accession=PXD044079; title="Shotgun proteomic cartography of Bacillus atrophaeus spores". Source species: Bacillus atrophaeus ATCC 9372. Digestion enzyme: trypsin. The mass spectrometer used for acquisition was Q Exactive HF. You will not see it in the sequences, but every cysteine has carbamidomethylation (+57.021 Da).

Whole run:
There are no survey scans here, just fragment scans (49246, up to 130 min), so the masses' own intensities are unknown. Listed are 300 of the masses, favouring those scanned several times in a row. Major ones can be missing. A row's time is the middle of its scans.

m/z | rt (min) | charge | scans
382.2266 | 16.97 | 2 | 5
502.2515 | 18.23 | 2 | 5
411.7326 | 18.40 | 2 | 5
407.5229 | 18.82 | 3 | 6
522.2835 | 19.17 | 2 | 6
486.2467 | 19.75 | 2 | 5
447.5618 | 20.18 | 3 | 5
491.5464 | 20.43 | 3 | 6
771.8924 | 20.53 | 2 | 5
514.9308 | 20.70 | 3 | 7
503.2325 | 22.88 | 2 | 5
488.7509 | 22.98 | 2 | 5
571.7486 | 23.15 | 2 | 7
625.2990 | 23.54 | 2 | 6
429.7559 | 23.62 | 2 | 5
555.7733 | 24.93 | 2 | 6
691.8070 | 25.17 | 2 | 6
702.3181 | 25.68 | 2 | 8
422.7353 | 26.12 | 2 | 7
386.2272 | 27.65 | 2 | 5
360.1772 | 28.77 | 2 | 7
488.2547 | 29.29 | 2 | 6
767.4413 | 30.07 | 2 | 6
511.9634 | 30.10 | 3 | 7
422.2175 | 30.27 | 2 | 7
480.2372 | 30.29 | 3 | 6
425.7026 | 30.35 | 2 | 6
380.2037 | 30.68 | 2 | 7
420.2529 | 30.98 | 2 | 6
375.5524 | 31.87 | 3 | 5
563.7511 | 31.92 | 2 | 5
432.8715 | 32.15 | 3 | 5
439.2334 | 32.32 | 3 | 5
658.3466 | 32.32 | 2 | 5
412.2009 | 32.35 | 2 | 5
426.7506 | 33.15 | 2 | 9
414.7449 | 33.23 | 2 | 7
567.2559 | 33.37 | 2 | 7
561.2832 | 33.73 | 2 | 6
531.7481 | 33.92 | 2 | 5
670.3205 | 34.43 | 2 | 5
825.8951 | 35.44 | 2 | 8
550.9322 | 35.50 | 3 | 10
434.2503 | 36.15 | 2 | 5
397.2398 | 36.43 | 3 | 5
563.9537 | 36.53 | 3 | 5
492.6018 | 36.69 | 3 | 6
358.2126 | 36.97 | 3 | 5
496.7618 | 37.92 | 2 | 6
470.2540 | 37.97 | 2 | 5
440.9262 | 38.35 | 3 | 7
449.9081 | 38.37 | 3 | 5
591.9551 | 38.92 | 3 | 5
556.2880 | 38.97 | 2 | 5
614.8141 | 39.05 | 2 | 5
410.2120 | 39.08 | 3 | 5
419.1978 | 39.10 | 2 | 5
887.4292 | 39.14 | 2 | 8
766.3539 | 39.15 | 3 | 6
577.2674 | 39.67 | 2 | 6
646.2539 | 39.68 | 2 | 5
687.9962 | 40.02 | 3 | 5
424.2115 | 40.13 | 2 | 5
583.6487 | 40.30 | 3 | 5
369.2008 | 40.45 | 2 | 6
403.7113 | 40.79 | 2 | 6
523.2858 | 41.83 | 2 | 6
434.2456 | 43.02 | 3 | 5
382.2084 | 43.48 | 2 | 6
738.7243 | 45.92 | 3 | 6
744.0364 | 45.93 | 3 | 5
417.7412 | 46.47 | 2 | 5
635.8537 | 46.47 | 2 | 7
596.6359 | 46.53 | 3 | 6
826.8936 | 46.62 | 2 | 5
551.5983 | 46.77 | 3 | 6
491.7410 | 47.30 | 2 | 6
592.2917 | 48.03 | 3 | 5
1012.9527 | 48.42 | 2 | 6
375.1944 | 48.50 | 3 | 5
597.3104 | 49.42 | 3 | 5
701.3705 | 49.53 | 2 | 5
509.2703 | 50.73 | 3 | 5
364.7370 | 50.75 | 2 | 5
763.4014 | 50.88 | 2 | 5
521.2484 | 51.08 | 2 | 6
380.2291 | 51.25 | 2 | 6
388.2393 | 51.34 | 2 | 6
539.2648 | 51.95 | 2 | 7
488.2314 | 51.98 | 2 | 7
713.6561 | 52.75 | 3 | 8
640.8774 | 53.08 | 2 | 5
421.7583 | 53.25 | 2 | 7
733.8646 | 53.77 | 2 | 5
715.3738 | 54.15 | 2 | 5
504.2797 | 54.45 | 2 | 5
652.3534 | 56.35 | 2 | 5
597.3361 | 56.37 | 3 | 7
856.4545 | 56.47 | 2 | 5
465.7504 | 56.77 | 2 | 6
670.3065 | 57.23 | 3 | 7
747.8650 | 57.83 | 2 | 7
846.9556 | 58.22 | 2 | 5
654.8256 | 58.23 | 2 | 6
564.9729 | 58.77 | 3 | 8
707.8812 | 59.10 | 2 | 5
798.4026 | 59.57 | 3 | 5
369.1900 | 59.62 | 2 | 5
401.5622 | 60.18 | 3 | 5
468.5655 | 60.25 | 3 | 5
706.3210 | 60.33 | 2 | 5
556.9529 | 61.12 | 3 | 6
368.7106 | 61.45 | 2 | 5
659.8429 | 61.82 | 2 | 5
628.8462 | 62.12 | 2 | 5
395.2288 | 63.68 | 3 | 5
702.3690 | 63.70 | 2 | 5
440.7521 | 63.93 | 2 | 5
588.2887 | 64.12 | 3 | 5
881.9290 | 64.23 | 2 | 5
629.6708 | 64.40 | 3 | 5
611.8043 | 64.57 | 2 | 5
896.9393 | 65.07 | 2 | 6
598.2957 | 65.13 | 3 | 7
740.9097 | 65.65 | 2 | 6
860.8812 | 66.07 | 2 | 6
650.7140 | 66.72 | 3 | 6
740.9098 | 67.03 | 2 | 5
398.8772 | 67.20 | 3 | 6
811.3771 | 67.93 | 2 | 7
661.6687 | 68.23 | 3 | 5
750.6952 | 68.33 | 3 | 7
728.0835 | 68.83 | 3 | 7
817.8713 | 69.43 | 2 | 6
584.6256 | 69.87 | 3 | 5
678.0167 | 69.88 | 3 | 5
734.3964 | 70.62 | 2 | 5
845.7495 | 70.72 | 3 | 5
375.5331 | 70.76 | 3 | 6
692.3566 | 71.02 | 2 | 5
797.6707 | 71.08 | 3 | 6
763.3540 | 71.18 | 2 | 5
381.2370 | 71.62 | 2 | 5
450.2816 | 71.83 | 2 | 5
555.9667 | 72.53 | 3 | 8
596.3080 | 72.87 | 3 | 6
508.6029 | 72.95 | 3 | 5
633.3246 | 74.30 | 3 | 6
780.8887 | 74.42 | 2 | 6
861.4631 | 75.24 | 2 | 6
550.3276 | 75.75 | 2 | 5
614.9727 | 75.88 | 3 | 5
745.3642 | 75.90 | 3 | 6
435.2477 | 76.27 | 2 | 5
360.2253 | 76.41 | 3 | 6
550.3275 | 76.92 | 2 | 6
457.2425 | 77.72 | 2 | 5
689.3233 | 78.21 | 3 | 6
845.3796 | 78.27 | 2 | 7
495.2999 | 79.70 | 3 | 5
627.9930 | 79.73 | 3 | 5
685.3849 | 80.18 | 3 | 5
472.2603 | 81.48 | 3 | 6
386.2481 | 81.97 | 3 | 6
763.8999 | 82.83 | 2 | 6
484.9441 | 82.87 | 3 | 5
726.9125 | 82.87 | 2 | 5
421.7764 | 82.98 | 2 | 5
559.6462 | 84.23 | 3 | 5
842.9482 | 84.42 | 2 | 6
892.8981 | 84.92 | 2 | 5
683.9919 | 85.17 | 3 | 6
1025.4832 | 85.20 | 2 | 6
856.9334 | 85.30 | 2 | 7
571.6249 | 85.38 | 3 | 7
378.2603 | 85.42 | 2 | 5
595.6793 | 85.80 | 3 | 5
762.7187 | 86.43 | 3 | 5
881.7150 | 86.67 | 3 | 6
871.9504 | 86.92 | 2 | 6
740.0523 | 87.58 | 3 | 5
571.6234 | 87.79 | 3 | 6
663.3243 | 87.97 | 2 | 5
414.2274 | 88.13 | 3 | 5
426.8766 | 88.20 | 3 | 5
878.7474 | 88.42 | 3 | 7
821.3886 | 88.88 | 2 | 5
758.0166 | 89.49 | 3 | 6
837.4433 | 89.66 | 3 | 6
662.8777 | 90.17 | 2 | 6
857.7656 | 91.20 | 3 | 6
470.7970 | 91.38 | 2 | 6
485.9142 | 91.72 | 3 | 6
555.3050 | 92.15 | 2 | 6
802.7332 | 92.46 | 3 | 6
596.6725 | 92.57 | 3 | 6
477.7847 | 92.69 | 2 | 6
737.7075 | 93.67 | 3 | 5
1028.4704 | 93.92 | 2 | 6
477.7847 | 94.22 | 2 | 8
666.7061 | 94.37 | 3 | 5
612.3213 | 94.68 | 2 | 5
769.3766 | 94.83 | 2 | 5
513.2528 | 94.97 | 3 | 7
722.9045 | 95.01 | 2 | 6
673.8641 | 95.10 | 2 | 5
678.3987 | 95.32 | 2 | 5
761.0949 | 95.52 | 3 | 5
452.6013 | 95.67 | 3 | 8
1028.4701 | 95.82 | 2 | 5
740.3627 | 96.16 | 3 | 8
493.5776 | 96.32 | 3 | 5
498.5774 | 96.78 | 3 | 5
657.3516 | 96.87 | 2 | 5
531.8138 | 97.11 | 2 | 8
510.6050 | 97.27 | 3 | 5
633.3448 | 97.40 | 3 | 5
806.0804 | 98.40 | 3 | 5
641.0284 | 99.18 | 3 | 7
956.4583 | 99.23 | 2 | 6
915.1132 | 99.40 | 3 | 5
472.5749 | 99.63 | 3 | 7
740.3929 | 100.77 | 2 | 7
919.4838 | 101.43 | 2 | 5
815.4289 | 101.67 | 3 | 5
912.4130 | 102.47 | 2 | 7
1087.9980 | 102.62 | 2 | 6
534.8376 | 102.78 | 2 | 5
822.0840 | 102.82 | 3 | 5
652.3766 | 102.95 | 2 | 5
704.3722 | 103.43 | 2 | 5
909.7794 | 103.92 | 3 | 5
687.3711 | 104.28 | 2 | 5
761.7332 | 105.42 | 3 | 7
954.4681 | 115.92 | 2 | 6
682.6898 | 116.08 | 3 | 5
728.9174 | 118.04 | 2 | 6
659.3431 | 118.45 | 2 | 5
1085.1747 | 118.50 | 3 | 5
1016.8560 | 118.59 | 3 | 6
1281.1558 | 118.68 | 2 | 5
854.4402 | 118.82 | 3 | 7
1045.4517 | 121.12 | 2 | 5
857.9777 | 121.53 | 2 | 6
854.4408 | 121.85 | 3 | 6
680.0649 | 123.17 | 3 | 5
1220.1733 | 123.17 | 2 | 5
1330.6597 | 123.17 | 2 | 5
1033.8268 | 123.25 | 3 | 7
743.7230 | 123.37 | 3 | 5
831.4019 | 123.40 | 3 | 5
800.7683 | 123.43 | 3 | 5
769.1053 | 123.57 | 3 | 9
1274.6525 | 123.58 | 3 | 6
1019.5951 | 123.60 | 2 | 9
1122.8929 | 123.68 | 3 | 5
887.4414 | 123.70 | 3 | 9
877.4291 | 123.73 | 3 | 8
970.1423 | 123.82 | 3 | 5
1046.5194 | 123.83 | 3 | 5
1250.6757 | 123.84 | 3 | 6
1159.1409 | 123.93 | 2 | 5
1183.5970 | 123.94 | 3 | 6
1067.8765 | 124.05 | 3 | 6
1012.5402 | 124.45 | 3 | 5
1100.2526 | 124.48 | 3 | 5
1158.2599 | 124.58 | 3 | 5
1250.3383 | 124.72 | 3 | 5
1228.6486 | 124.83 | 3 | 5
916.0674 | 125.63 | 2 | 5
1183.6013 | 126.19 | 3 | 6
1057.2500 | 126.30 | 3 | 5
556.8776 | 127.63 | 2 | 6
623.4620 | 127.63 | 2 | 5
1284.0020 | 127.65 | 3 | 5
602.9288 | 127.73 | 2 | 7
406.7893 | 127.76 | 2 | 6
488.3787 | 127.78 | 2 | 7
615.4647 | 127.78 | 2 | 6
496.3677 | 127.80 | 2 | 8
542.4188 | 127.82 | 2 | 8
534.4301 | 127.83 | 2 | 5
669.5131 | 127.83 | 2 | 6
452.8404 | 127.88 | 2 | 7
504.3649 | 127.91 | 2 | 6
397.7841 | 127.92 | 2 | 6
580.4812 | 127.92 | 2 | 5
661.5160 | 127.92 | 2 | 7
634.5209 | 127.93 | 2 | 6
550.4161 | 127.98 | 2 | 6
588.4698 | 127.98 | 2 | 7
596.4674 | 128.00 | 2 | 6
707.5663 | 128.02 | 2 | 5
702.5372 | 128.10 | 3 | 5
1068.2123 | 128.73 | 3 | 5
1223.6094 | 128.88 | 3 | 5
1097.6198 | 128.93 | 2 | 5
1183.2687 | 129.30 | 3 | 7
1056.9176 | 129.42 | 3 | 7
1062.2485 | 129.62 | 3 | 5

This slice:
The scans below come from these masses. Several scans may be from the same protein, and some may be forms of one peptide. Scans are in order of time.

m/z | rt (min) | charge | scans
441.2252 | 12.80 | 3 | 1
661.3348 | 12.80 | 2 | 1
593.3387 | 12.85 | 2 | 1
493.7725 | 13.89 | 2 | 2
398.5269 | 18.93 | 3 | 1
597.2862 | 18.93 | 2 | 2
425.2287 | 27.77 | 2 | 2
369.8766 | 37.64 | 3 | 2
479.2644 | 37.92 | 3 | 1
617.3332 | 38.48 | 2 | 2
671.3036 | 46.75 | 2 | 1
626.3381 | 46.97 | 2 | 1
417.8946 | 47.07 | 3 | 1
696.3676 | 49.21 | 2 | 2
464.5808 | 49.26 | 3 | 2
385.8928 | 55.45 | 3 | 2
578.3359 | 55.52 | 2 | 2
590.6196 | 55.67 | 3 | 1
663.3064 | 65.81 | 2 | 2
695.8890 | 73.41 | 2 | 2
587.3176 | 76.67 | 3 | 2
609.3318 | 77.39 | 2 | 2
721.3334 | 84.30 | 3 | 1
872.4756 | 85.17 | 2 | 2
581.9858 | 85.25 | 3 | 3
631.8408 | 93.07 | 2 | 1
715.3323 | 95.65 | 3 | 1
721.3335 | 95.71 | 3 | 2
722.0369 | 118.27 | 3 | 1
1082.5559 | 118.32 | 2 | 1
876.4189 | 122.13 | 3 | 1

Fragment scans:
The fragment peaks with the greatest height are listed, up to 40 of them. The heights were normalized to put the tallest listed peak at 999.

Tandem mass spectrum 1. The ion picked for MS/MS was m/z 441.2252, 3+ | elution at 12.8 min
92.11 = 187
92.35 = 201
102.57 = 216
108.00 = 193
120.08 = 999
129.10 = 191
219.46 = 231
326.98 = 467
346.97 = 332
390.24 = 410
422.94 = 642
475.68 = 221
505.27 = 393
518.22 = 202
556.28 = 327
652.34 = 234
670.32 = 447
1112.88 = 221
Assignments: y3 +SRK = 390.24, y4 +D = 505.27, y5 +F = 652.34, b5 = 556.28, b6 +N = 670.32, y1-H2O = 129.10, immonium F = 120.08
Best candidate: RVEGNNFDSRK (confidence 90%)
Protein: Protein translocase subunit SecA (secA, A0ABM5M1H7)

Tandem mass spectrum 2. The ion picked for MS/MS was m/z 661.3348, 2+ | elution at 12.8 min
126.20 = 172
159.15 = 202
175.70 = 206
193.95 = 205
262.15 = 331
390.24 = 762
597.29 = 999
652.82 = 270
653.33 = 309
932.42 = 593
Assignments: y3 +SRK = 390.24, b8 = 932.42, parent-NH3++ = 652.82, parent-NH3++ isotope = 653.33
Best candidate: RVEGNNFDSRK (confidence 60%)
Protein: Protein translocase subunit SecA (secA, A0ABM5M1H7), if the peptide is right

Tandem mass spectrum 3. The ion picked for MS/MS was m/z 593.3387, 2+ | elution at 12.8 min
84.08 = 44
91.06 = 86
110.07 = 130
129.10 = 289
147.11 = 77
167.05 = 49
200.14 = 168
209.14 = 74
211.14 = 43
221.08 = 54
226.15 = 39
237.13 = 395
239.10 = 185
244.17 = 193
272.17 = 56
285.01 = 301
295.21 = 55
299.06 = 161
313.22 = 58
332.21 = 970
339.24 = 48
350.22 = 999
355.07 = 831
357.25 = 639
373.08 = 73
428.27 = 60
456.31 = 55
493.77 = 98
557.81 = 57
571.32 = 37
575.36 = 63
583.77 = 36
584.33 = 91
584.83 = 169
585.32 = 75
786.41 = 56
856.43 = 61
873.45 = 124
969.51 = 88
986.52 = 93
Assignments: y2 +PR = 272.17, y3 +R = 428.27, y7 = 786.41, y8 +S = 873.45, y9 +L = 986.52, y9++ = 493.77, y10++ +K = 557.81, b2 +AK = 200.14, b3 +L = 313.22, y8-NH3 = 856.43, y9-NH3 = 969.51, b3-H2O = 295.21, parent-H2O++ = 584.33, parent-NH3++ = 584.83, immonium K-NH3 = 84.08
Best candidate: AKLSGTAERPR (confidence 99%)
Protein: Large ribosomal subunit protein uL18 (rplR, A0ABM7DLF8)

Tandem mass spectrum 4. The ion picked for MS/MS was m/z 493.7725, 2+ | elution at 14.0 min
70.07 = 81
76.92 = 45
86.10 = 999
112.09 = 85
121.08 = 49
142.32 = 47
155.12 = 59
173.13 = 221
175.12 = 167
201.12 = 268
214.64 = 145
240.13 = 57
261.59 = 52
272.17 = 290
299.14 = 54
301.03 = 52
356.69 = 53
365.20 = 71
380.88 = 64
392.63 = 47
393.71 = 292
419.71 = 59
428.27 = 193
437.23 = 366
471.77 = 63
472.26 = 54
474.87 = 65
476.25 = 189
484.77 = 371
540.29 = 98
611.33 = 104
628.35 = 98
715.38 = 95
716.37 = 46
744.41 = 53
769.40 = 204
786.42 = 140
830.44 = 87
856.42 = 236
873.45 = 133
Against scan 3, this peptide measures about 199.13 Da lighter. The peaks in common include scan 3's y2, y3, y7 and y8.
Assignments: y1 +R = 175.12, y2 +P = 272.17, y3 +R = 428.27, y5 +AE = 628.35, y6++ +T = 365.20, y7 +G = 786.42, y7++ = 393.71, y8 +S = 873.45, y8++ = 437.23, b2 +LS = 201.12, b7 = 715.38, y4-NH3 = 540.29, y5-NH3 = 611.33, y6-NH3++ = 356.69, b3-H2O = 240.13, a2 = 173.13, parent-H2O++ = 484.77, immonium P = 70.07, immonium L/I = 86.10, immonium R-NH3 = 112.09
Best candidate: LSGTAERPR (confidence 99%)
Protein: Large ribosomal subunit protein uL18 (rplR, A0ABM7DLF8)

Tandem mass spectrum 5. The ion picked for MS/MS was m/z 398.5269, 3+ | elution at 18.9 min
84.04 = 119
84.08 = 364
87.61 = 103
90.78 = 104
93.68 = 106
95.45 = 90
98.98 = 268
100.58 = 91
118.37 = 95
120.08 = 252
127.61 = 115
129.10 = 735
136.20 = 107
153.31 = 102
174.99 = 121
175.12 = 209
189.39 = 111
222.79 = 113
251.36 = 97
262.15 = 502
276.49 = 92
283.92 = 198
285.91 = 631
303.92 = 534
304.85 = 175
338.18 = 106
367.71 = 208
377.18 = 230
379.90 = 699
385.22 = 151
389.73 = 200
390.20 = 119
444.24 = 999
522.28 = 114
Assignments: y1 +R = 175.12, y2 +S = 262.15, y3 +D = 377.18, b3 +RVE = 385.22, b2-NH3++ = 120.08, immonium E-H2O = 84.04
Best candidate: RVEGNNFDSR (confidence 90%)
Protein: Protein translocase subunit SecA (secA, A0ABM5M1H7)

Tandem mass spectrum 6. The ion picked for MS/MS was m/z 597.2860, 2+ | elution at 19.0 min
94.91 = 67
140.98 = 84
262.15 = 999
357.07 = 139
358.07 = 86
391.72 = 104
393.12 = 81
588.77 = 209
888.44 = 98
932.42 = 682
Assignments: y2 +SR = 262.15, b8 = 932.42, parent-NH3++ = 588.77
Best candidate: RVEGNNFDSR (confidence 60%)
Protein: Protein translocase subunit SecA (secA, A0ABM5M1H7), if the peptide is right

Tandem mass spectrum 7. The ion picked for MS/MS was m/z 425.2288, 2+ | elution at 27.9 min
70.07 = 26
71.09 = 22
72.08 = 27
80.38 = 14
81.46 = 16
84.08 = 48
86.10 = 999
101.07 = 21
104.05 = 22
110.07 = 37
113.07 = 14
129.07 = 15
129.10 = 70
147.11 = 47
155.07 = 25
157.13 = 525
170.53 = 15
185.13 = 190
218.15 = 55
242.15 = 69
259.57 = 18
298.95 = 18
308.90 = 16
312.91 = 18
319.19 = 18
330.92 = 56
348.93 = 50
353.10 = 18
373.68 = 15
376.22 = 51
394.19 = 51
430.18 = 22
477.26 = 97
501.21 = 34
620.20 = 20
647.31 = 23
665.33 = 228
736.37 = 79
Assignments: y1 +K = 147.11, y2 +A = 218.15, y3 +T = 319.19, y4 +G = 376.22, y5 +T = 477.26, y7 +GM = 665.33, y8 +A = 736.37, b2 +LA = 185.13, b3 +G = 242.15, y1-H2O = 129.10, y7-H2O = 647.31, a2 = 157.13, internal AG-CO = 101.07, internal AG = 129.07, immonium K-NH3 = 84.08, immonium L/I = 86.10, immonium M = 104.05
Best candidate: LAGMTGTAK (confidence 99%)
Protein: Protein translocase subunit SecA (secA, A0ABM5M1H7)

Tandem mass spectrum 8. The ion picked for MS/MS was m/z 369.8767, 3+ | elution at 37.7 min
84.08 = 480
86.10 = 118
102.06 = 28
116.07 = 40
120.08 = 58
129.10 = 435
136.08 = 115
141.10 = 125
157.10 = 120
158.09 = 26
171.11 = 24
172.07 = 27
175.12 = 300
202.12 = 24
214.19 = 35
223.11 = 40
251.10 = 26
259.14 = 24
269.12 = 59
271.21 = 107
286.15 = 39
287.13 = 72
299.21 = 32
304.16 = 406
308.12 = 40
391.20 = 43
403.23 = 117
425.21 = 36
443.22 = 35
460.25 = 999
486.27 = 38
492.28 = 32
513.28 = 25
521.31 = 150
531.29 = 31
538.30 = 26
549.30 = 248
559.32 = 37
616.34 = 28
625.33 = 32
Assignments: y1 +R = 175.12, y2 +E = 304.16, y3 +V = 403.23, y3++ = 202.12, y4 +G = 460.25, y5 +V = 559.32, y6 +G = 616.34, b4 = 492.28, b5 +G = 549.30, y1-NH3 = 158.09, y2-H2O = 286.15, y2-NH3 = 287.13, y4-NH3 = 443.22, b5-H2O = 531.29, a2 = 214.19, a5 = 521.31, internal GV-CO = 129.10, internal GV = 157.10, internal SY-CO = 223.11, internal SY = 251.10, internal SYG = 308.12, immonium K-NH3 = 84.08, immonium L/I = 86.10, immonium E = 102.06, immonium Y = 136.08
Best candidate: KISYGVGVER (confidence 99%)
Protein: Large ribosomal subunit protein bL19 (rplS, A0ABM5LW99)

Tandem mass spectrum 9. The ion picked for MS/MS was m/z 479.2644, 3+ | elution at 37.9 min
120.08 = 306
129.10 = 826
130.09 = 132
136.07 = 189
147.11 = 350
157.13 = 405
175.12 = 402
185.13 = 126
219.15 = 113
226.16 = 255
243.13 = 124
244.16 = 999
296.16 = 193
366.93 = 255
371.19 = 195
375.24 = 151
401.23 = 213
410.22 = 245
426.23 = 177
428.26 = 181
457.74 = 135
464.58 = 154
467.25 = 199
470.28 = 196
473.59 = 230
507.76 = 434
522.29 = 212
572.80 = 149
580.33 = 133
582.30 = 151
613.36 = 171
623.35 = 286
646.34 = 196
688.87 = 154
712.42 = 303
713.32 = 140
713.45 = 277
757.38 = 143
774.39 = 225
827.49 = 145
Assignments: y1 +R = 175.12, y3 +TV = 375.24, y4 +F = 522.29, y5 +T = 623.35, b9++ = 457.74, b4-NH3 = 410.22, b5-NH3 = 467.25, b6-NH3 = 580.33, b11-H2O++ = 572.80, parent-NH3+++ = 473.59, immonium F = 120.08
Best candidate: RRGGGISETFTVR (confidence 90%)
Protein: Large ribosomal subunit protein bL19 (rplS, A0ABM5LW99)

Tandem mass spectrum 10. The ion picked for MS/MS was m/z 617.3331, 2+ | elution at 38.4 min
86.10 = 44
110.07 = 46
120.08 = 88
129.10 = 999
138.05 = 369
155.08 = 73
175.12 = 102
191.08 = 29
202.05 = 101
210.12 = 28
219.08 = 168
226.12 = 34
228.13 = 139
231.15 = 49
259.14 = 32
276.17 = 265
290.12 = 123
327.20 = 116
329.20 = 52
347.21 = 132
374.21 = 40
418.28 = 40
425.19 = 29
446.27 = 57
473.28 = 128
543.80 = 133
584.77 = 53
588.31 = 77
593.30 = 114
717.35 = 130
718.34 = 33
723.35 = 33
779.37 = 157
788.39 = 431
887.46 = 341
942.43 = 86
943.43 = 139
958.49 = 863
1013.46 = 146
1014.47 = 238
Assignments: y1 +R = 175.12, y3 +AQ = 374.21, y4 +V = 473.28, y5 +D = 588.31, y6 +E = 717.35, y7 +A = 788.39, y8 +V = 887.46, y9 +A = 958.49, y10++ +K = 543.80, b2 +FK = 276.17, b3 +A = 347.21, b4 +V = 446.27, b2-NH3 = 259.14, b3-H2O = 329.20, a4 = 418.28, immonium F = 120.08
Best candidate: FKAVAEDVAQR (confidence 99%)
Protein: Protein translocase subunit SecA (secA, A0ABM5M1H7)
Another precursor seems to contribute: AM[+15.9949]AYGEGPTYR, 2+, precursor 616.27. Ions: b2 = 219.08, b3 = 290.12, y5 = 593.30, y7 = 779.37, y8 = 942.43

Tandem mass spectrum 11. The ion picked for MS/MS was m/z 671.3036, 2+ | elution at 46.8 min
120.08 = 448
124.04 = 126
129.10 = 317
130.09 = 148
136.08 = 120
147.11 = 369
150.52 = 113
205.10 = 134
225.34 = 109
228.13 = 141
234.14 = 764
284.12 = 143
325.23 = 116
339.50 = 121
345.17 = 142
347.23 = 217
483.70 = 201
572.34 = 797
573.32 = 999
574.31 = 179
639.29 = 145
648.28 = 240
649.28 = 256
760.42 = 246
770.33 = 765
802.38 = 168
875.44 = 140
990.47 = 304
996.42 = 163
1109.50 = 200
Assignments: y1 +K = 147.11, y2 +S = 234.14, y5 +PIQ = 572.34, y7 +ST = 760.42, y8 +D = 875.44, y9 +D = 990.47, b2 +FG = 205.10, y1-H2O = 129.10, y1-NH3 = 130.09, y3-NH3 = 345.17, immonium F = 120.08
Best candidate: FGM[+15.9949]DDSTPIQSK (confidence 99%)
Protein: Protein translocase subunit SecA (secA, A0ABM5M1H7)

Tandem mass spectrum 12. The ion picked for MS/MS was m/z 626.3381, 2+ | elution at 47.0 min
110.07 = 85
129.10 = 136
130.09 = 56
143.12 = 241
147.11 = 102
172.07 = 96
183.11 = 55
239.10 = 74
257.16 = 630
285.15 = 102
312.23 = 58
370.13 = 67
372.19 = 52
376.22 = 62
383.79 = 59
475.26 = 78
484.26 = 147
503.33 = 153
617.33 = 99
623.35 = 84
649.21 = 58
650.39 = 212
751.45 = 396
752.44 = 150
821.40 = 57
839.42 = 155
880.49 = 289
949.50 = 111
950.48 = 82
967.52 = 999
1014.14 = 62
Assignments: y1 +K = 147.11, y4 +TVR = 503.33, y5 +F = 650.39, y6 +T = 751.45, y6++ = 376.22, y7 +E = 880.49, y8 +S = 967.52, y8++ = 484.26, b3 +GGG = 172.07, b4 +I = 285.15, b5 +S = 372.19, y1-H2O = 129.10, y1-NH3 = 130.09, y8-H2O = 949.50, y8-NH3 = 950.48, y8-H2O++ = 475.26, a4 = 257.16, parent-H2O++ = 617.33
Best candidate: GGGISETFTVRK (confidence 99%)
Protein: Large ribosomal subunit protein bL19 (rplS, A0ABM5LW99)

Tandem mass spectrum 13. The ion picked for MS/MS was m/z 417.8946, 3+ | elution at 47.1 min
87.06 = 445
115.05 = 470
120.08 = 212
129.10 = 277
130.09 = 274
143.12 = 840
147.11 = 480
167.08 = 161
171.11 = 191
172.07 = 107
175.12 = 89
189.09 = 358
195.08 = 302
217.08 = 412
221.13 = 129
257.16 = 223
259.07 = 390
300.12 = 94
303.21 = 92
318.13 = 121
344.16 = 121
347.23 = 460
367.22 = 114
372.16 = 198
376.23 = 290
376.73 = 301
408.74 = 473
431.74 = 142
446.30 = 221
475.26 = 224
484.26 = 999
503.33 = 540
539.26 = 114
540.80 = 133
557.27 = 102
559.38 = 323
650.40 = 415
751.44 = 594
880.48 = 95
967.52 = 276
The same neutral mass as scan 12, in a different charge state and at about the same time. The peaks in common include that scan's y1, y4, y5, y6, y6++, y7, y8 and y8++.
Assignments: y1 +K = 147.11, y2 +R = 303.21, y4 +TV = 503.33, y5 +F = 650.40, y6 +T = 751.44, y6++ = 376.23, y7 +E = 880.48, y8 +S = 967.52, y8++ = 484.26, y9++ +I = 540.80, b2 +GG = 115.05, b3 +G = 172.07, y1-H2O = 129.10, y1-NH3 = 130.09, y6-H2O++ = 367.22, y7-H2O++ = 431.74, y8-H2O++ = 475.26, a2 = 87.06, internal GI-CO = 143.12, internal GI = 171.11, internal SE-CO = 189.09, internal SE = 217.08, internal SET-H2O = 300.12, internal SET = 318.13, immonium F = 120.08
Best candidate: GGGISETFTVRK (confidence 99%)
Protein: Large ribosomal subunit protein bL19 (rplS, A0ABM5LW99)

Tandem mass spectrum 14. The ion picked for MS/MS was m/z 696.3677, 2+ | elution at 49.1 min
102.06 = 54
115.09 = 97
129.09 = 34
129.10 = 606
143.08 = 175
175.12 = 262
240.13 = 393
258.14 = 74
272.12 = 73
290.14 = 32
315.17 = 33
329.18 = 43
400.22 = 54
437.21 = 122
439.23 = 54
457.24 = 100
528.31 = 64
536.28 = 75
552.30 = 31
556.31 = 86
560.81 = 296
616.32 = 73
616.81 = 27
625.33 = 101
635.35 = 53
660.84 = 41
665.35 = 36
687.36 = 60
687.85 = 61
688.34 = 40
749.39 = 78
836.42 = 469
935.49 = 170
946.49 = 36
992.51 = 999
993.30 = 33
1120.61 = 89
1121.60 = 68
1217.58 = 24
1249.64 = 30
Assignments: y1 +R = 175.12, y2 +D = 290.14, y3 +F = 437.21, y4 +V = 536.28, y5 +V = 635.35, y6 +N = 749.39, y7 +S = 836.42, y8 +V = 935.49, y9 +G = 992.51, y10 +K = 1120.61, y10++ = 560.81, y11 +E = 1249.64, y11++ = 625.33, y12++ +A = 660.84, b2 +AA = 143.08, b3 +E = 272.12, b4 +K = 400.22, b5 +G = 457.24, b6 +V = 556.31, y10-NH3++ = 552.30, y11-H2O++ = 616.32, y11-NH3++ = 616.81, b5-H2O = 439.23, a2 = 115.09, a6 = 528.31, parent-H2O++ = 687.36, parent-NH3++ = 687.85, internal EK-H2O = 240.13, internal EK = 258.14, internal EKG = 315.17, internal AEK = 329.18, immonium E = 102.06
Best candidate: AAEKGVSNVVFDR (confidence 99%)
Protein: Large ribosomal subunit protein uL18 (rplR, A0ABM7DLF8)

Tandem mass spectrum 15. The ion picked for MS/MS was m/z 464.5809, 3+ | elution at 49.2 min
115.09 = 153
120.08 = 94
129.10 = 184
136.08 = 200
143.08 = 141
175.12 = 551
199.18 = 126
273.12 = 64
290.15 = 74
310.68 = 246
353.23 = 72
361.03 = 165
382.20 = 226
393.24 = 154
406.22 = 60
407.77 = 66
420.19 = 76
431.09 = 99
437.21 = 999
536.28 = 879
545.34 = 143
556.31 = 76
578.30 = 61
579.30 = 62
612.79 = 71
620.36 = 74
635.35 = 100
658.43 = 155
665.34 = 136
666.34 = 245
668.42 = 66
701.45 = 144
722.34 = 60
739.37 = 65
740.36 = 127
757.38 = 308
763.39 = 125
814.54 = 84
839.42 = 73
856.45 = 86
Same neutral mass as scan 14, at another charge and at about the same time. Recurring here: scan 14's b2, b6, y1, y2, y3, y4 and y5.
Assignments: y1 +R = 175.12, y2 +D = 290.15, y3 +F = 437.21, y4 +V = 536.28, y5 +V = 635.35, b2 +AA = 143.08, b6 = 556.31, b8 +SN = 757.38, b9 +V = 856.45, y2-NH3 = 273.12, y3-NH3 = 420.19, b8-H2O = 739.37, b8-NH3 = 740.36, b9-NH3 = 839.42, a2 = 115.09, immonium F = 120.08
Best candidate: AAEKGVSNVVFDR (confidence 99%)
Protein: Large ribosomal subunit protein uL18 (rplR, A0ABM7DLF8)

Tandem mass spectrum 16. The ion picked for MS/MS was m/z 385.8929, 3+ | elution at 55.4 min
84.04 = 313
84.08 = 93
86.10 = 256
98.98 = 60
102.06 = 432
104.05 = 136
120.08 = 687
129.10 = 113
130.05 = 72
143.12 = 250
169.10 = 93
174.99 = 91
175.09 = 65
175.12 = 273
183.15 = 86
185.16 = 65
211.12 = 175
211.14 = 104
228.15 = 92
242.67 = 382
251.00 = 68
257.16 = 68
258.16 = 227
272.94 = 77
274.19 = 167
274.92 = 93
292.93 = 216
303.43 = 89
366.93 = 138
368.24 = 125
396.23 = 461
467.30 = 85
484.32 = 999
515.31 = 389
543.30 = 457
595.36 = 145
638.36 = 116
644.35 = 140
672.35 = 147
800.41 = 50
Assignments: y1 +R = 175.12, y2 +V = 274.19, y4 +PL = 484.32, y4++ = 242.67, b2 +AR = 228.15, b4 +PA = 396.23, b5 +F = 543.30, b6 +E = 672.35, y2-NH3 = 257.16, y4-NH3 = 467.30, y5-H2O = 595.36, b2-NH3 = 211.12, a4 = 368.24, a5 = 515.31, a6 = 644.35, internal PA = 169.10, internal PL-CO = 183.15, internal PL = 211.14, immonium E-H2O = 84.04, immonium L/I = 86.10, immonium E = 102.06, immonium F = 120.08
Best candidate: ARPAFEPLVR (confidence 99%)
Protein: Phospholipid phosphatase (BATR1942_08530, A0ABM5LY74)

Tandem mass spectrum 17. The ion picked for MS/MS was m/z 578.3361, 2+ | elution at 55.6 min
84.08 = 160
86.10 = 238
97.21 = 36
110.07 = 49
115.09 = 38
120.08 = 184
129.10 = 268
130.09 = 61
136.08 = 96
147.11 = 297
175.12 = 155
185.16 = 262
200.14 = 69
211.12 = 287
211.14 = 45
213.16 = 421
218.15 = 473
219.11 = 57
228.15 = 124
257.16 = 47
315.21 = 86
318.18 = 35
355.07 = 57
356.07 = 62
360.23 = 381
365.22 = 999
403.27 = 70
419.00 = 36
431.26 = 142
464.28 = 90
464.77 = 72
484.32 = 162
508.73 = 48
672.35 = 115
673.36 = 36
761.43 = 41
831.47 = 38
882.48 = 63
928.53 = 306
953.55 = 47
Same neutral mass as scan 16, in a different charge state and at about the same time. Shared peaks include that scan's b2, b6, y1 and y4.
Assignments: y1 +R = 175.12, y4 +PLV = 484.32, y7 +AFE = 831.47, y8 +P = 928.53, y8++ = 464.77, b2 +AR = 228.15, b6 = 672.35, b8 +PL = 882.48, y2-NH3 = 257.16, b2-NH3 = 211.12, immonium L/I = 86.10, immonium F = 120.08
Best candidate: ARPAFEPLVR (confidence 99%)
Protein: Phospholipid phosphatase (BATR1942_08530, A0ABM5LY74)

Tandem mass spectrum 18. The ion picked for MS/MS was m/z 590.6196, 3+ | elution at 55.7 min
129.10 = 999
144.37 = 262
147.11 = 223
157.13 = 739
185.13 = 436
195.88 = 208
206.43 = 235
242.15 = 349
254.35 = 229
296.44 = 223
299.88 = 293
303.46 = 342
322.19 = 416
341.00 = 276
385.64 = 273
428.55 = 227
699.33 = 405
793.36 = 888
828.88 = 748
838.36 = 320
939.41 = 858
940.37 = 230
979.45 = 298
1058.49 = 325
Assignments: y2 +FR = 322.19, y6 = 838.36, y7 +T = 939.41, y12++ = 699.33, y14++ +GM = 793.36, y15++ +A = 828.88, b2 +LA = 185.13, b3 +G = 242.15, a2 = 157.13
Best candidate: LAGMTGTAKTEEEEFR (confidence 90%)
Protein: Protein translocase subunit SecA (secA, A0ABM5M1H7)

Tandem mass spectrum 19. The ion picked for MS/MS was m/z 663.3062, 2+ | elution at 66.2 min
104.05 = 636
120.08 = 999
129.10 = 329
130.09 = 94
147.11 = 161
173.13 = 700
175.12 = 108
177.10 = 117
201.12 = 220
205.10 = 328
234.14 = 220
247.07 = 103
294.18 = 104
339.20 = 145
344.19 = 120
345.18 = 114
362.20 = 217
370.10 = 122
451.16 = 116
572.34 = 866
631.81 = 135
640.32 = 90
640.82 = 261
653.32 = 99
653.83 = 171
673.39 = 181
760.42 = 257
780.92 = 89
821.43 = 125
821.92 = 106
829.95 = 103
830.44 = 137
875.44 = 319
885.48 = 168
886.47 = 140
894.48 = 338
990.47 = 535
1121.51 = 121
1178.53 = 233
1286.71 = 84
Against scan 11, this peptide measures about 15.99 Da lighter. Recurring here: that scan's b2, y1, y2, y5, y7, y8 and y9.
Assignments: y1 +K = 147.11, y2 +S = 234.14, y3 +Q = 362.20, y5 +PI = 572.34, y6 +T = 673.39, y7 +S = 760.42, y8 +D = 875.44, y9 +D = 990.47, y10 +M = 1121.51, y11 +G = 1178.53, b2 +FG = 205.10, b4 +MD = 451.16, y1-H2O = 129.10, y1-NH3 = 130.09, y3-H2O = 344.19, y3-NH3 = 345.18, a2 = 177.10, internal MD = 247.07, internal PIQ = 339.20, immonium M = 104.05, immonium F = 120.08
Best candidate: FGMDDSTPIQSK (confidence 99%)
Protein: Protein translocase subunit SecA (secA, A0ABM5M1H7)

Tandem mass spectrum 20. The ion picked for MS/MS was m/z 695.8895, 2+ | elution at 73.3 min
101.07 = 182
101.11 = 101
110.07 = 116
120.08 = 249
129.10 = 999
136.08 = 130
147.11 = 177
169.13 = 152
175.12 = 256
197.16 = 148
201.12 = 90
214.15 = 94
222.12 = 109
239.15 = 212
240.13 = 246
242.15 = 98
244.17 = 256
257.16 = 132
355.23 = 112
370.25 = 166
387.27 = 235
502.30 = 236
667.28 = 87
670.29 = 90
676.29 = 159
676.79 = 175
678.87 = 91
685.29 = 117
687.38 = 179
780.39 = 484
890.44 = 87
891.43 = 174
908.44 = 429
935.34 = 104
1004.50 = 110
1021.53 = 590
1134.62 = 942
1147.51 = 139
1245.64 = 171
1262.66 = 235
Assignments: y1 +R = 175.12, y3 +VL = 387.27, y4 +D = 502.30, y6 +YD = 780.39, y7 +Q = 908.44, y8 +L = 1021.53, y9 +L = 1134.62, y10 +Q = 1262.66, b2 +KQ = 257.16, b3 +L = 370.25, b8 = 1004.50, y7-H2O = 890.44, y7-NH3 = 891.43, y10-NH3 = 1245.64, b2-H2O = 239.15, b2-NH3 = 240.13, a1 = 101.11, parent-NH3++ = 687.38, internal QL-CO = 214.15, internal QL = 242.15, internal QLL = 355.23, immonium Q = 101.07, immonium Y = 136.08
Best candidate: KQLLQYDDVLR (confidence 99%)
Protein: Protein translocase subunit SecA (secA, A0ABM5M1H7)

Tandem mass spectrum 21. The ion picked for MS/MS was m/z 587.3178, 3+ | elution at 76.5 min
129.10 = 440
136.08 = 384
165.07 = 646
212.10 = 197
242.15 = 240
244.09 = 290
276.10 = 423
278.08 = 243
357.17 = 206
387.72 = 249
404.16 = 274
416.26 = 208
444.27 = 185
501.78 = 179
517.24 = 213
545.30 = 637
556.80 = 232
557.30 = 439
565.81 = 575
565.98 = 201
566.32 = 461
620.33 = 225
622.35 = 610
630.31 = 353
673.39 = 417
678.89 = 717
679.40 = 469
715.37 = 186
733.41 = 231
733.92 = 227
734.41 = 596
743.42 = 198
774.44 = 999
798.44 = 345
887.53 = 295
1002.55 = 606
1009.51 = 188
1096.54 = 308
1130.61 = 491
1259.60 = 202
Assignments: y3 +QLR = 416.26, y4 +E = 545.30, y5 +K = 673.39, y6 +T = 774.44, y6++ = 387.72, y7 +I = 887.53, y7++ = 444.27, y8 +D = 1002.55, y8++ = 501.78, y9 +Q = 1130.61, y9++ = 565.81, y10++ +I = 622.35, y11++ +L = 678.89, b2 +M[+15.9949]Q = 276.10, b3 +Q = 404.16, b4 +L = 517.24, b5 +I = 630.31, y9-H2O++ = 556.80, y9-NH3++ = 557.30, y12-H2O++ = 733.92, y12-NH3++ = 734.41, y13-NH3++ = 798.44, b2-CH4SO = 212.10, parent-CH4SO+++ = 565.98, internal QL = 242.15, internal QD = 244.09, internal IQD = 357.17
Best candidate: M[+15.9949]QQLIQDITKEQLR (confidence 99%)
Protein: Large ribosomal subunit protein bL19 (rplS, A0ABM5LW99)

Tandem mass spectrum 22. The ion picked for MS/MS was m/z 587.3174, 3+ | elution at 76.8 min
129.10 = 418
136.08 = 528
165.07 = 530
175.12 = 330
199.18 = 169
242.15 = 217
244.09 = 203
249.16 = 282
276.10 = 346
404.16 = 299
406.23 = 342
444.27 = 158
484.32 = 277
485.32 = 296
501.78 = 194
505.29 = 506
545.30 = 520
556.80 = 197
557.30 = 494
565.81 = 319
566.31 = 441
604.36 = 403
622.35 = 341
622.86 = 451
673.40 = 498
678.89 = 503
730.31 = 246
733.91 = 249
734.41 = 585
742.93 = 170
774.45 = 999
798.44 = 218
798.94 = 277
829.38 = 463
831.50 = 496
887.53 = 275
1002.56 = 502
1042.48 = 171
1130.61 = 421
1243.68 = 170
Same precursor as scan 21 and at about the same time. Shared peaks include that scan's y7, y7++, y8, y8++, y9, y9++, y10++ and y11++.
Assignments: y1 +R = 175.12, y4 +EQL = 545.30, y5 +K = 673.40, y6 +T = 774.45, y7 +I = 887.53, y7++ = 444.27, y8 +D = 1002.56, y8++ = 501.78, y9 +Q = 1130.61, y9++ = 565.81, y10++ +I = 622.35, y11++ +L = 678.89, y12++ +Q = 742.93, b2 +M[+15.9949]Q = 276.10, b3 +Q = 404.16, y9-H2O++ = 556.80, y9-NH3++ = 557.30, y12-H2O++ = 733.91, y12-NH3++ = 734.41, y13-NH3++ = 798.44, internal QL = 242.15, internal QD = 244.09, y9++ isotope = 566.31, y10++ isotope = 622.86, y13-NH3++ isotope = 798.94
Best candidate: M[+15.9949]QQLIQDITKEQLR (confidence 99%)
Protein: Large ribosomal subunit protein bL19 (rplS, A0ABM5LW99)

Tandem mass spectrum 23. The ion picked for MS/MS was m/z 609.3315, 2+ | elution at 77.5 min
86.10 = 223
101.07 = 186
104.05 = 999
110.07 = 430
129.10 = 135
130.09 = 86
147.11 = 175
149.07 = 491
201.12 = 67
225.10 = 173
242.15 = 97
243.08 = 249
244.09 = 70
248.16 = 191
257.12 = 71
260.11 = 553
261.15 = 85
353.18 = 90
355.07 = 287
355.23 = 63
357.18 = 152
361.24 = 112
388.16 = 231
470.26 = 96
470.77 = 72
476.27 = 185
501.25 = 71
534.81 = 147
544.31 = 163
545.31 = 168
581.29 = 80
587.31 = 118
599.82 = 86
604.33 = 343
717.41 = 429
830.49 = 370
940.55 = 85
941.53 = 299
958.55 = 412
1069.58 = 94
Assignments: y1 +K = 147.11, y2 +T = 248.16, y3 +I = 361.24, y4 +D = 476.27, y5 +Q = 604.33, y6 +I = 717.41, y7 +L = 830.49, y8 +Q = 958.55, b2 +MQ = 260.11, b3 +Q = 388.16, b4 +L = 501.25, y1-H2O = 129.10, y1-NH3 = 130.09, y5-NH3 = 587.31, y8-H2O = 940.55, y8-NH3 = 941.53, y8-H2O++ = 470.77, y9-NH3 = 1069.58, y9-H2O++ = 534.81, b2-NH3 = 243.08, internal QL = 242.15, internal QD = 244.09, internal QQ = 257.12, internal QLI = 355.23, internal IQD = 357.18, internal LIQD = 470.26, immonium L/I = 86.10, immonium Q = 101.07, immonium M = 104.05
Best candidate: MQQLIQDITK (confidence 99%)
Protein: Large ribosomal subunit protein bL19 (rplS, A0ABM5LW99)

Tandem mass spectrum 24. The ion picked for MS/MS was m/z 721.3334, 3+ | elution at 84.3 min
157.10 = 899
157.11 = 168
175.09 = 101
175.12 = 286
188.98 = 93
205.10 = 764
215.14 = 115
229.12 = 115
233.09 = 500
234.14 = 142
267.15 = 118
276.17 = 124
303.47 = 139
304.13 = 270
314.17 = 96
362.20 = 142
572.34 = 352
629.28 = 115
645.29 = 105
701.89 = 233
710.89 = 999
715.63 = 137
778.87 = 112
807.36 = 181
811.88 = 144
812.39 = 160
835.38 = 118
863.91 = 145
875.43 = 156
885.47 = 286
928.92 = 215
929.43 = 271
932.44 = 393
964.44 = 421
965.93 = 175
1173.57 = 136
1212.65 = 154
Assignments: y2 +SK = 234.14, y3 +Q = 362.20, y5 +PI = 572.34, y16++ = 928.92, y17++ +A = 964.44, b2 +TM = 233.09, b3 +A = 304.13, b7 = 835.38, y17-CH4SO++ = 932.44, a2 = 205.10, y16++ isotope = 929.43
Best candidate: TMAM[+15.9949]LDRFGMDDSTPIQSK isolated at M+2 (confidence 50%); or TMAMLDRFGM[+15.9949]DDSTPIQSK isolated at M+2 (confidence 40%)
Localization is not certain.
Protein: Protein translocase subunit SecA (secA, A0ABM5M1H7)

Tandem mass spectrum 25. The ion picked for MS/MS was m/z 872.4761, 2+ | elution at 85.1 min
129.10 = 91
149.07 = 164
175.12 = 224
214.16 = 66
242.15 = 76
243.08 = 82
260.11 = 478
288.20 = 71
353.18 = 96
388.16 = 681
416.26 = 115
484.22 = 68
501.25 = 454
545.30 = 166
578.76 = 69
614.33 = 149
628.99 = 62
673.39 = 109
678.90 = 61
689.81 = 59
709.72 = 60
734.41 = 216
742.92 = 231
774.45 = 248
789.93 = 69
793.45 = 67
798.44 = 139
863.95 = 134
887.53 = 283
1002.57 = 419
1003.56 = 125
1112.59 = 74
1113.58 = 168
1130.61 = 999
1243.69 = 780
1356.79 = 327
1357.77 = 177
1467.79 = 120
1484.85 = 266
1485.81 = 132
Compared with scan 22, this peptide measures about 15.99 Da lighter. Shared peaks include scan 22's y4, y5, y6, y7, y8, y9, y11++ and y12++. Moved by the same mass: that scan's b2 to 260.11, b3 to 388.16.
Assignments: y1 +R = 175.12, y2 +L = 288.20, y3 +Q = 416.26, y4 +E = 545.30, y5 +K = 673.39, y6 +T = 774.45, y7 +I = 887.53, y8 +D = 1002.57, y9 +Q = 1130.61, y10 +I = 1243.69, y11 +L = 1356.79, y11++ = 678.90, y12 +Q = 1484.85, y12++ = 742.92, b2 +MQ = 260.11, b3 +Q = 388.16, b4 +L = 501.25, b5 +I = 614.33, y9-H2O = 1112.59, y9-NH3 = 1113.58, y12-NH3 = 1467.79, y12-NH3++ = 734.41, y13-NH3++ = 798.44, b2-NH3 = 243.08, b4-NH3 = 484.22, parent-NH3++ = 863.95, internal QL-CO = 214.16, internal QL = 242.15
Best candidate: MQQLIQDITKEQLR (confidence 99%)
Protein: Large ribosomal subunit protein bL19 (rplS, A0ABM5LW99)

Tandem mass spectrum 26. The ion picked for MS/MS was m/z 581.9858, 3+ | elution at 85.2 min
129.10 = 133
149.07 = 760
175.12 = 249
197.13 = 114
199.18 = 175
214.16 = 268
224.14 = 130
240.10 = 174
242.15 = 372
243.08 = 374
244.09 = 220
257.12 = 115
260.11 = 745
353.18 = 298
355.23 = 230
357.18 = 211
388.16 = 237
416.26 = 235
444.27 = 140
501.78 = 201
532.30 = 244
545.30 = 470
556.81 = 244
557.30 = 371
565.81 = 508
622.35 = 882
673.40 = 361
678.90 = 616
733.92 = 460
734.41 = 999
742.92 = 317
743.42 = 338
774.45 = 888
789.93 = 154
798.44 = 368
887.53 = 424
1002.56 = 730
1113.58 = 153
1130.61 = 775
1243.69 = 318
Same neutral mass as scan 25, at another charge and at about the same time. Recurring here: that scan's y5, y6, y7, y8, y9, y10, y11++ and y12++.
Assignments: y1 +R = 175.12, y3 +QL = 416.26, y4 +E = 545.30, y5 +K = 673.40, y6 +T = 774.45, y7 +I = 887.53, y7++ = 444.27, y8 +D = 1002.56, y8++ = 501.78, y9 +Q = 1130.61, y9++ = 565.81, y10 +I = 1243.69, y10++ = 622.35, y11++ +L = 678.90, y12++ +Q = 742.92, b2 +MQ = 260.11, b3 +Q = 388.16, y9-NH3 = 1113.58, y9-H2O++ = 556.81, y9-NH3++ = 557.30, y12-H2O++ = 733.92, y12-NH3++ = 734.41, y13-NH3++ = 798.44, b2-NH3 = 243.08, internal QL-CO = 214.16, internal QL = 242.15, internal QD = 244.09, internal QQ = 257.12, internal QLI = 355.23, internal IQD = 357.18, y12++ isotope = 743.42
Best candidate: MQQLIQDITKEQLR (confidence 99%)
Protein: Large ribosomal subunit protein bL19 (rplS, A0ABM5LW99)

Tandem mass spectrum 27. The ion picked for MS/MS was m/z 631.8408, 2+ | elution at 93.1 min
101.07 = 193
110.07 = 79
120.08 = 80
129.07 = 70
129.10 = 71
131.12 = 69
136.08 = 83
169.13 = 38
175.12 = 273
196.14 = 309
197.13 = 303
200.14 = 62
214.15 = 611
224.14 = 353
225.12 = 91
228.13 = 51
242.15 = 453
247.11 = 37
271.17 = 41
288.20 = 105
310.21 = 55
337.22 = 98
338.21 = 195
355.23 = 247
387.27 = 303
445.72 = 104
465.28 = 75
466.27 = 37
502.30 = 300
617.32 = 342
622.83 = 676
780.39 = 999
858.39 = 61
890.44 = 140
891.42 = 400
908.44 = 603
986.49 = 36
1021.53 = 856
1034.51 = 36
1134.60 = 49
Compared with scan 20, this peptide measures about 128.10 Da lighter. Recurring here: that scan's y1, y3, y4, y6, y7 and y8. Moved by the same mass: that scan's b3 to 242.15 (b2 here).
Assignments: y1 +R = 175.12, y2 +L = 288.20, y3 +V = 387.27, y4 +D = 502.30, y5 +D = 617.32, y6 +Y = 780.39, y7 +Q = 908.44, y8 +L = 1021.53, b2 +QL = 242.15, b3 +L = 355.23, y2-NH3 = 271.17, y7-H2O = 890.44, y7-NH3 = 891.42, y7-H2O++ = 445.72, b2-H2O = 224.14, b2-NH3 = 225.12, b3-H2O = 337.22, b3-NH3 = 338.21, b4-H2O = 465.28, b4-NH3 = 466.27, a1 = 101.07, a2 = 214.15, parent-H2O++ = 622.83, immonium Y = 136.08
Best candidate: QLLQYDDVLR (confidence 99%)
Protein: Protein translocase subunit SecA (secA, A0ABM5M1H7)

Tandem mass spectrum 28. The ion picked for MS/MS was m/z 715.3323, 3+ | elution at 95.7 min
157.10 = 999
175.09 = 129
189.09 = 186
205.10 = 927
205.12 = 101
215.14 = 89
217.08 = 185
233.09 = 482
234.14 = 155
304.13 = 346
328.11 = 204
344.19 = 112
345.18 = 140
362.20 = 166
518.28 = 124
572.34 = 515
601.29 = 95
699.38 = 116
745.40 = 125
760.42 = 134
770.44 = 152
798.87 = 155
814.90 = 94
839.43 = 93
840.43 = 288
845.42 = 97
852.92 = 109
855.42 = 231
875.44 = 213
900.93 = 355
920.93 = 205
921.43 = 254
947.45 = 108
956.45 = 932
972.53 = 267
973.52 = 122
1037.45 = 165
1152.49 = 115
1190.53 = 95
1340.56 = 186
Compared with scan 19, this peptide measures about 818.38 Da heavier. Shared peaks include scan 19's y2, y3, y5, y7 and y8.
Assignments: y2 +SK = 234.14, y3 +Q = 362.20, y5 +PI = 572.34, y7 +ST = 760.42, y8 +D = 875.44, y14++ = 798.87, y15++ +L = 855.42, y16++ +M = 920.93, y17++ +A = 956.45, b2 +TM = 233.09, b3 +A = 304.13, y3-H2O = 344.19, y3-NH3 = 345.18, y17-H2O++ = 947.45, a2 = 205.10, internal ST = 189.09, y16++ isotope = 921.43
Best candidate: TMAMLDRFGMDDSTPIQSK (confidence 99%)
Protein: Protein translocase subunit SecA (secA, A0ABM5M1H7)

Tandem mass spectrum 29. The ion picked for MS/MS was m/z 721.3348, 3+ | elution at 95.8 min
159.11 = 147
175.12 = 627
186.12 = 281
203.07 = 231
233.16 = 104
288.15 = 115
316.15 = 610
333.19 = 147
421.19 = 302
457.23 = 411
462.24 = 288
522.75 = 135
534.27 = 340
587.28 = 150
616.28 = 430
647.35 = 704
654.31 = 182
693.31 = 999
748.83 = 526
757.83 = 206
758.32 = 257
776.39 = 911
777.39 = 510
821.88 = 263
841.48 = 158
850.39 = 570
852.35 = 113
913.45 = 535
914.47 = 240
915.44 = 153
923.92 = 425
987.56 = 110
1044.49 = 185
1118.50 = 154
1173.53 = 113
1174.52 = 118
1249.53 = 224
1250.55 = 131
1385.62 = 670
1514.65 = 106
Assignments: y1 +R = 175.12, y3 +MD = 421.19, y4 +I = 534.27, y5 +L = 647.35, y6 +E = 776.39, y7 +H = 913.45, y7++ = 457.23, y8 +M = 1044.49, y8++ = 522.75, y9 +E = 1173.53, y9++ = 587.28, y11 +PD = 1385.62, y11++ = 693.31, y12 +E = 1514.65, y12++ = 757.83, y13++ +K = 821.88, y14++ +G = 850.39, y15++ +F = 923.92, y15+++ = 616.28, b2 +SD = 203.07, b3 +I = 316.15, b7 = 777.39, b10 +PDE = 1118.50, b11 +M = 1249.53, b13++ +HE = 758.32, y12-H2O++ = 748.83, a3 = 288.15, internal GK = 186.12, internal FGK = 333.19, internal FGKE = 462.24
Best candidate: SDIFGKEPDEMHELIMDR (confidence 99%)
Protein: Protein translocase subunit SecA (secA, A0ABM5M1H7)

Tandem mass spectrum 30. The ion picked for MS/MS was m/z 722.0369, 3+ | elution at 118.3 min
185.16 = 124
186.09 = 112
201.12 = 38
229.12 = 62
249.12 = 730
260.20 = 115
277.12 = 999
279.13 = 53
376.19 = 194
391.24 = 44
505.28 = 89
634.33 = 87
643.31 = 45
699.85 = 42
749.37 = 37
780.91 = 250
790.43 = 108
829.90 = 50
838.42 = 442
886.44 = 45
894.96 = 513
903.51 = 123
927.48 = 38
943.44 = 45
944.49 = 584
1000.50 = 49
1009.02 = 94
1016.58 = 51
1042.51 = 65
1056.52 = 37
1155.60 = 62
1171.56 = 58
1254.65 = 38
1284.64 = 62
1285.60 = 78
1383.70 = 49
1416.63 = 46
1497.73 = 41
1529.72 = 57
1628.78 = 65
Assignments: y2 +IK = 260.20, y3 +M = 391.24, y4 +N = 505.28, y13++ = 780.91, y14++ +D = 838.42, y15++ +I = 894.96, y16++ +V = 944.49, y17++ +E = 1009.02, b2 +FE = 277.12, b3 +V = 376.19, y14-NH3++ = 829.90, y15-NH3++ = 886.44, b17-H2O++ = 1000.50, a2 = 249.12, internal EV-CO = 201.12, internal EV = 229.12
Best candidate: FEVIDSENLRDIVENMIK (confidence 99%)
Protein: Protein translocase subunit SecA (secA, A0ABM5M1H7)

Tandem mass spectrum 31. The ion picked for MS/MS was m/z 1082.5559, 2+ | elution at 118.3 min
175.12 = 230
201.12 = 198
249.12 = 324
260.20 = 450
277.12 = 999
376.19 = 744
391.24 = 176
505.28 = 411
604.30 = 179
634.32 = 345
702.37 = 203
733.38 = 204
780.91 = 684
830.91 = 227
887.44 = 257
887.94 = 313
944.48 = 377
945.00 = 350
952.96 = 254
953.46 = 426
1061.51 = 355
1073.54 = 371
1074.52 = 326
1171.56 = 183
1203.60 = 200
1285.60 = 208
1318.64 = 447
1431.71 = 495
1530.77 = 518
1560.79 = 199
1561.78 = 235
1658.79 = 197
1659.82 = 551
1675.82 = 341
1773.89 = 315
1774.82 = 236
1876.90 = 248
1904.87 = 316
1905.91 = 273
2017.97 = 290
Same neutral mass as scan 30, in a different charge state and at about the same time. Recurring here: scan 30's b2, b3, y2, y3, y4, y13++ and y16++.
Assignments: y2 +IK = 260.20, y3 +M = 391.24, y4 +N = 505.28, y5 +E = 634.32, y6 +V = 733.38, y13 = 1560.79, y13++ = 780.91, y14 +D = 1675.82, y16++ +VI = 944.48, b2 +FE = 277.12, b3 +V = 376.19, b5 +ID = 604.30, b10 = 1203.60, b11 +D = 1318.64, b12 +I = 1431.71, b13 +V = 1530.77, b14 +E = 1659.82, b15 +N = 1773.89, b15++ = 887.44, b16 +M = 1904.87, b16++ = 952.96, b17 +I = 2017.97, y14-NH3 = 1658.79, a2 = 249.12, a16 = 1876.90, parent-H2O++ = 1073.54, b16++ isotope = 953.46, y13 isotope = 1561.78
Best candidate: FEVIDSENLRDIVENMIK (confidence 99%)
Protein: Protein translocase subunit SecA (secA, A0ABM5M1H7)

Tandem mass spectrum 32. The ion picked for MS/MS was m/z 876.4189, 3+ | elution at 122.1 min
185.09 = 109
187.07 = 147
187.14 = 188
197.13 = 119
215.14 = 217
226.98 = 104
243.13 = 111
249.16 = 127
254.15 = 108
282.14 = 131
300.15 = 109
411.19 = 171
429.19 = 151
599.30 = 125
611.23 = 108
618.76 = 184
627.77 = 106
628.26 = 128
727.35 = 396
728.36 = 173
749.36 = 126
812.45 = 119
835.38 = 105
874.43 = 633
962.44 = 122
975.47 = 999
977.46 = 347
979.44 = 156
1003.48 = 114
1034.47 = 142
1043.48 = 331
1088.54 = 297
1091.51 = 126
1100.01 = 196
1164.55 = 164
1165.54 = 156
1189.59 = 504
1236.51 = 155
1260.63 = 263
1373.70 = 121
Assignments: y3++ +YFR = 243.13, y4 +N = 599.30, y5 +Q = 727.35, y6 +F = 874.43, y7 +T = 975.47, y8 +I = 1088.54, y9 +T = 1189.59, y10 +A = 1260.63, y11 +L = 1373.70, y16++ = 979.44, y17++ +Q = 1043.48, y18++ +I = 1100.01, y19++ +E = 1164.55, b2 +EG = 187.07, b3 +L = 300.15, b4 +E = 429.19, y17-H2O++ = 1034.47, y18-NH3++ = 1091.51, b3-H2O = 282.14, b4-H2O = 411.19, b11-H2O = 1236.51, internal TL-CO = 187.14, internal TL-H2O = 197.13, internal TL = 215.14
Best candidate: EGLEIQNESMTLATITFQNYFR plus a sodium ion in place of a proton (+21.982 Da), site not determined (confidence 90%)
Protein: Protein translocase subunit SecA (secA, A0ABM5M1H7)

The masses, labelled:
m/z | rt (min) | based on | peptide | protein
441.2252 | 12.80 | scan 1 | RVEGNNFDSRK | secA
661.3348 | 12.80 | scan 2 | RVEGNNFDSRK (uncertain) | secA, if the peptide is right
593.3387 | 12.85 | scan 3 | AKLSGTAERPR | rplR
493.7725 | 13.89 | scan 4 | LSGTAERPR | rplR
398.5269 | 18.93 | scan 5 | RVEGNNFDSR | secA
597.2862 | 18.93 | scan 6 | RVEGNNFDSR (uncertain) | secA, if the peptide is right
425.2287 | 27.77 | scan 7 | LAGMTGTAK | secA
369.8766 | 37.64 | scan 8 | KISYGVGVER | rplS
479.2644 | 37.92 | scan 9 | RRGGGISETFTVR | rplS
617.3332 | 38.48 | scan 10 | FKAVAEDVAQR | secA
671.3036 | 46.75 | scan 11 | FGM[+15.9949]DDSTPIQSK | secA
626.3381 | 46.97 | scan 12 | GGGISETFTVRK | rplS
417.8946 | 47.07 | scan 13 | GGGISETFTVRK | rplS
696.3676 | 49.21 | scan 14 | AAEKGVSNVVFDR | rplR
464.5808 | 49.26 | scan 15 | AAEKGVSNVVFDR | rplR
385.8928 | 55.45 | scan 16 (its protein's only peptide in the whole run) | ARPAFEPLVR | Phospholipid phosphatase (A0ABM5LY74) (rests on one peptide)
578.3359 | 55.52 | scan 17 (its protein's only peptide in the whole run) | ARPAFEPLVR | Phospholipid phosphatase (A0ABM5LY74) (rests on one peptide)
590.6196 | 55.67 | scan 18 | LAGMTGTAKTEEEEFR | secA
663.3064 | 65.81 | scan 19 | FGMDDSTPIQSK | secA
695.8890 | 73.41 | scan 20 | KQLLQYDDVLR | secA
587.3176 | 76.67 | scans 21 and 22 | M[+15.9949]QQLIQDITKEQLR | rplS
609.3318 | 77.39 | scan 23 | MQQLIQDITK | rplS
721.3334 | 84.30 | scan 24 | TMAM[+15.9949]LDRFGMDDSTPIQSK isolated at M+2 (site uncertain) | secA
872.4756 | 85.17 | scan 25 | MQQLIQDITKEQLR | rplS
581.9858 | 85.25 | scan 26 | MQQLIQDITKEQLR | rplS
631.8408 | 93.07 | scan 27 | QLLQYDDVLR | secA
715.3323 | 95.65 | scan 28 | TMAMLDRFGMDDSTPIQSK | secA
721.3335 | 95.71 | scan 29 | SDIFGKEPDEMHELIMDR | secA
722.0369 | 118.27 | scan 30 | FEVIDSENLRDIVENMIK | secA
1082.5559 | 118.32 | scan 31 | FEVIDSENLRDIVENMIK | secA
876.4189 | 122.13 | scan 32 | EGLEIQNESMTLATITFQNYFR with a sodium ion in place of a proton (+21.982 Da) (unlocalised) | secA

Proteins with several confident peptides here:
- Scans 1, 5, 7, 10, 11, 18, 19, 20, 24, 27, 28, 29, 30, 31 and 32: 12 peptides of Protein translocase subunit SecA (secA, A0ABM5M1H7). These scans cover residues 341-362, 367-382, 415-425, 554-572, 584-604, 615-632 and 674-691 of its 841 residues. Scans 2 and 6 may belong here too.
- Scans 3, 4, 14 and 15: 3 peptides of Large ribosomal subunit protein uL18 (rplR, A0ABM7DLF8). These scans cover residues 20-30 and 85-97 of its 120 residues.
- Scans 8, 9, 12, 13, 21, 22, 23, 25 and 26: 5 peptides of Large ribosomal subunit protein bL19 (rplS, A0ABM5LW99). These scans cover residues 1-14 and 50-72 of its 115 residues.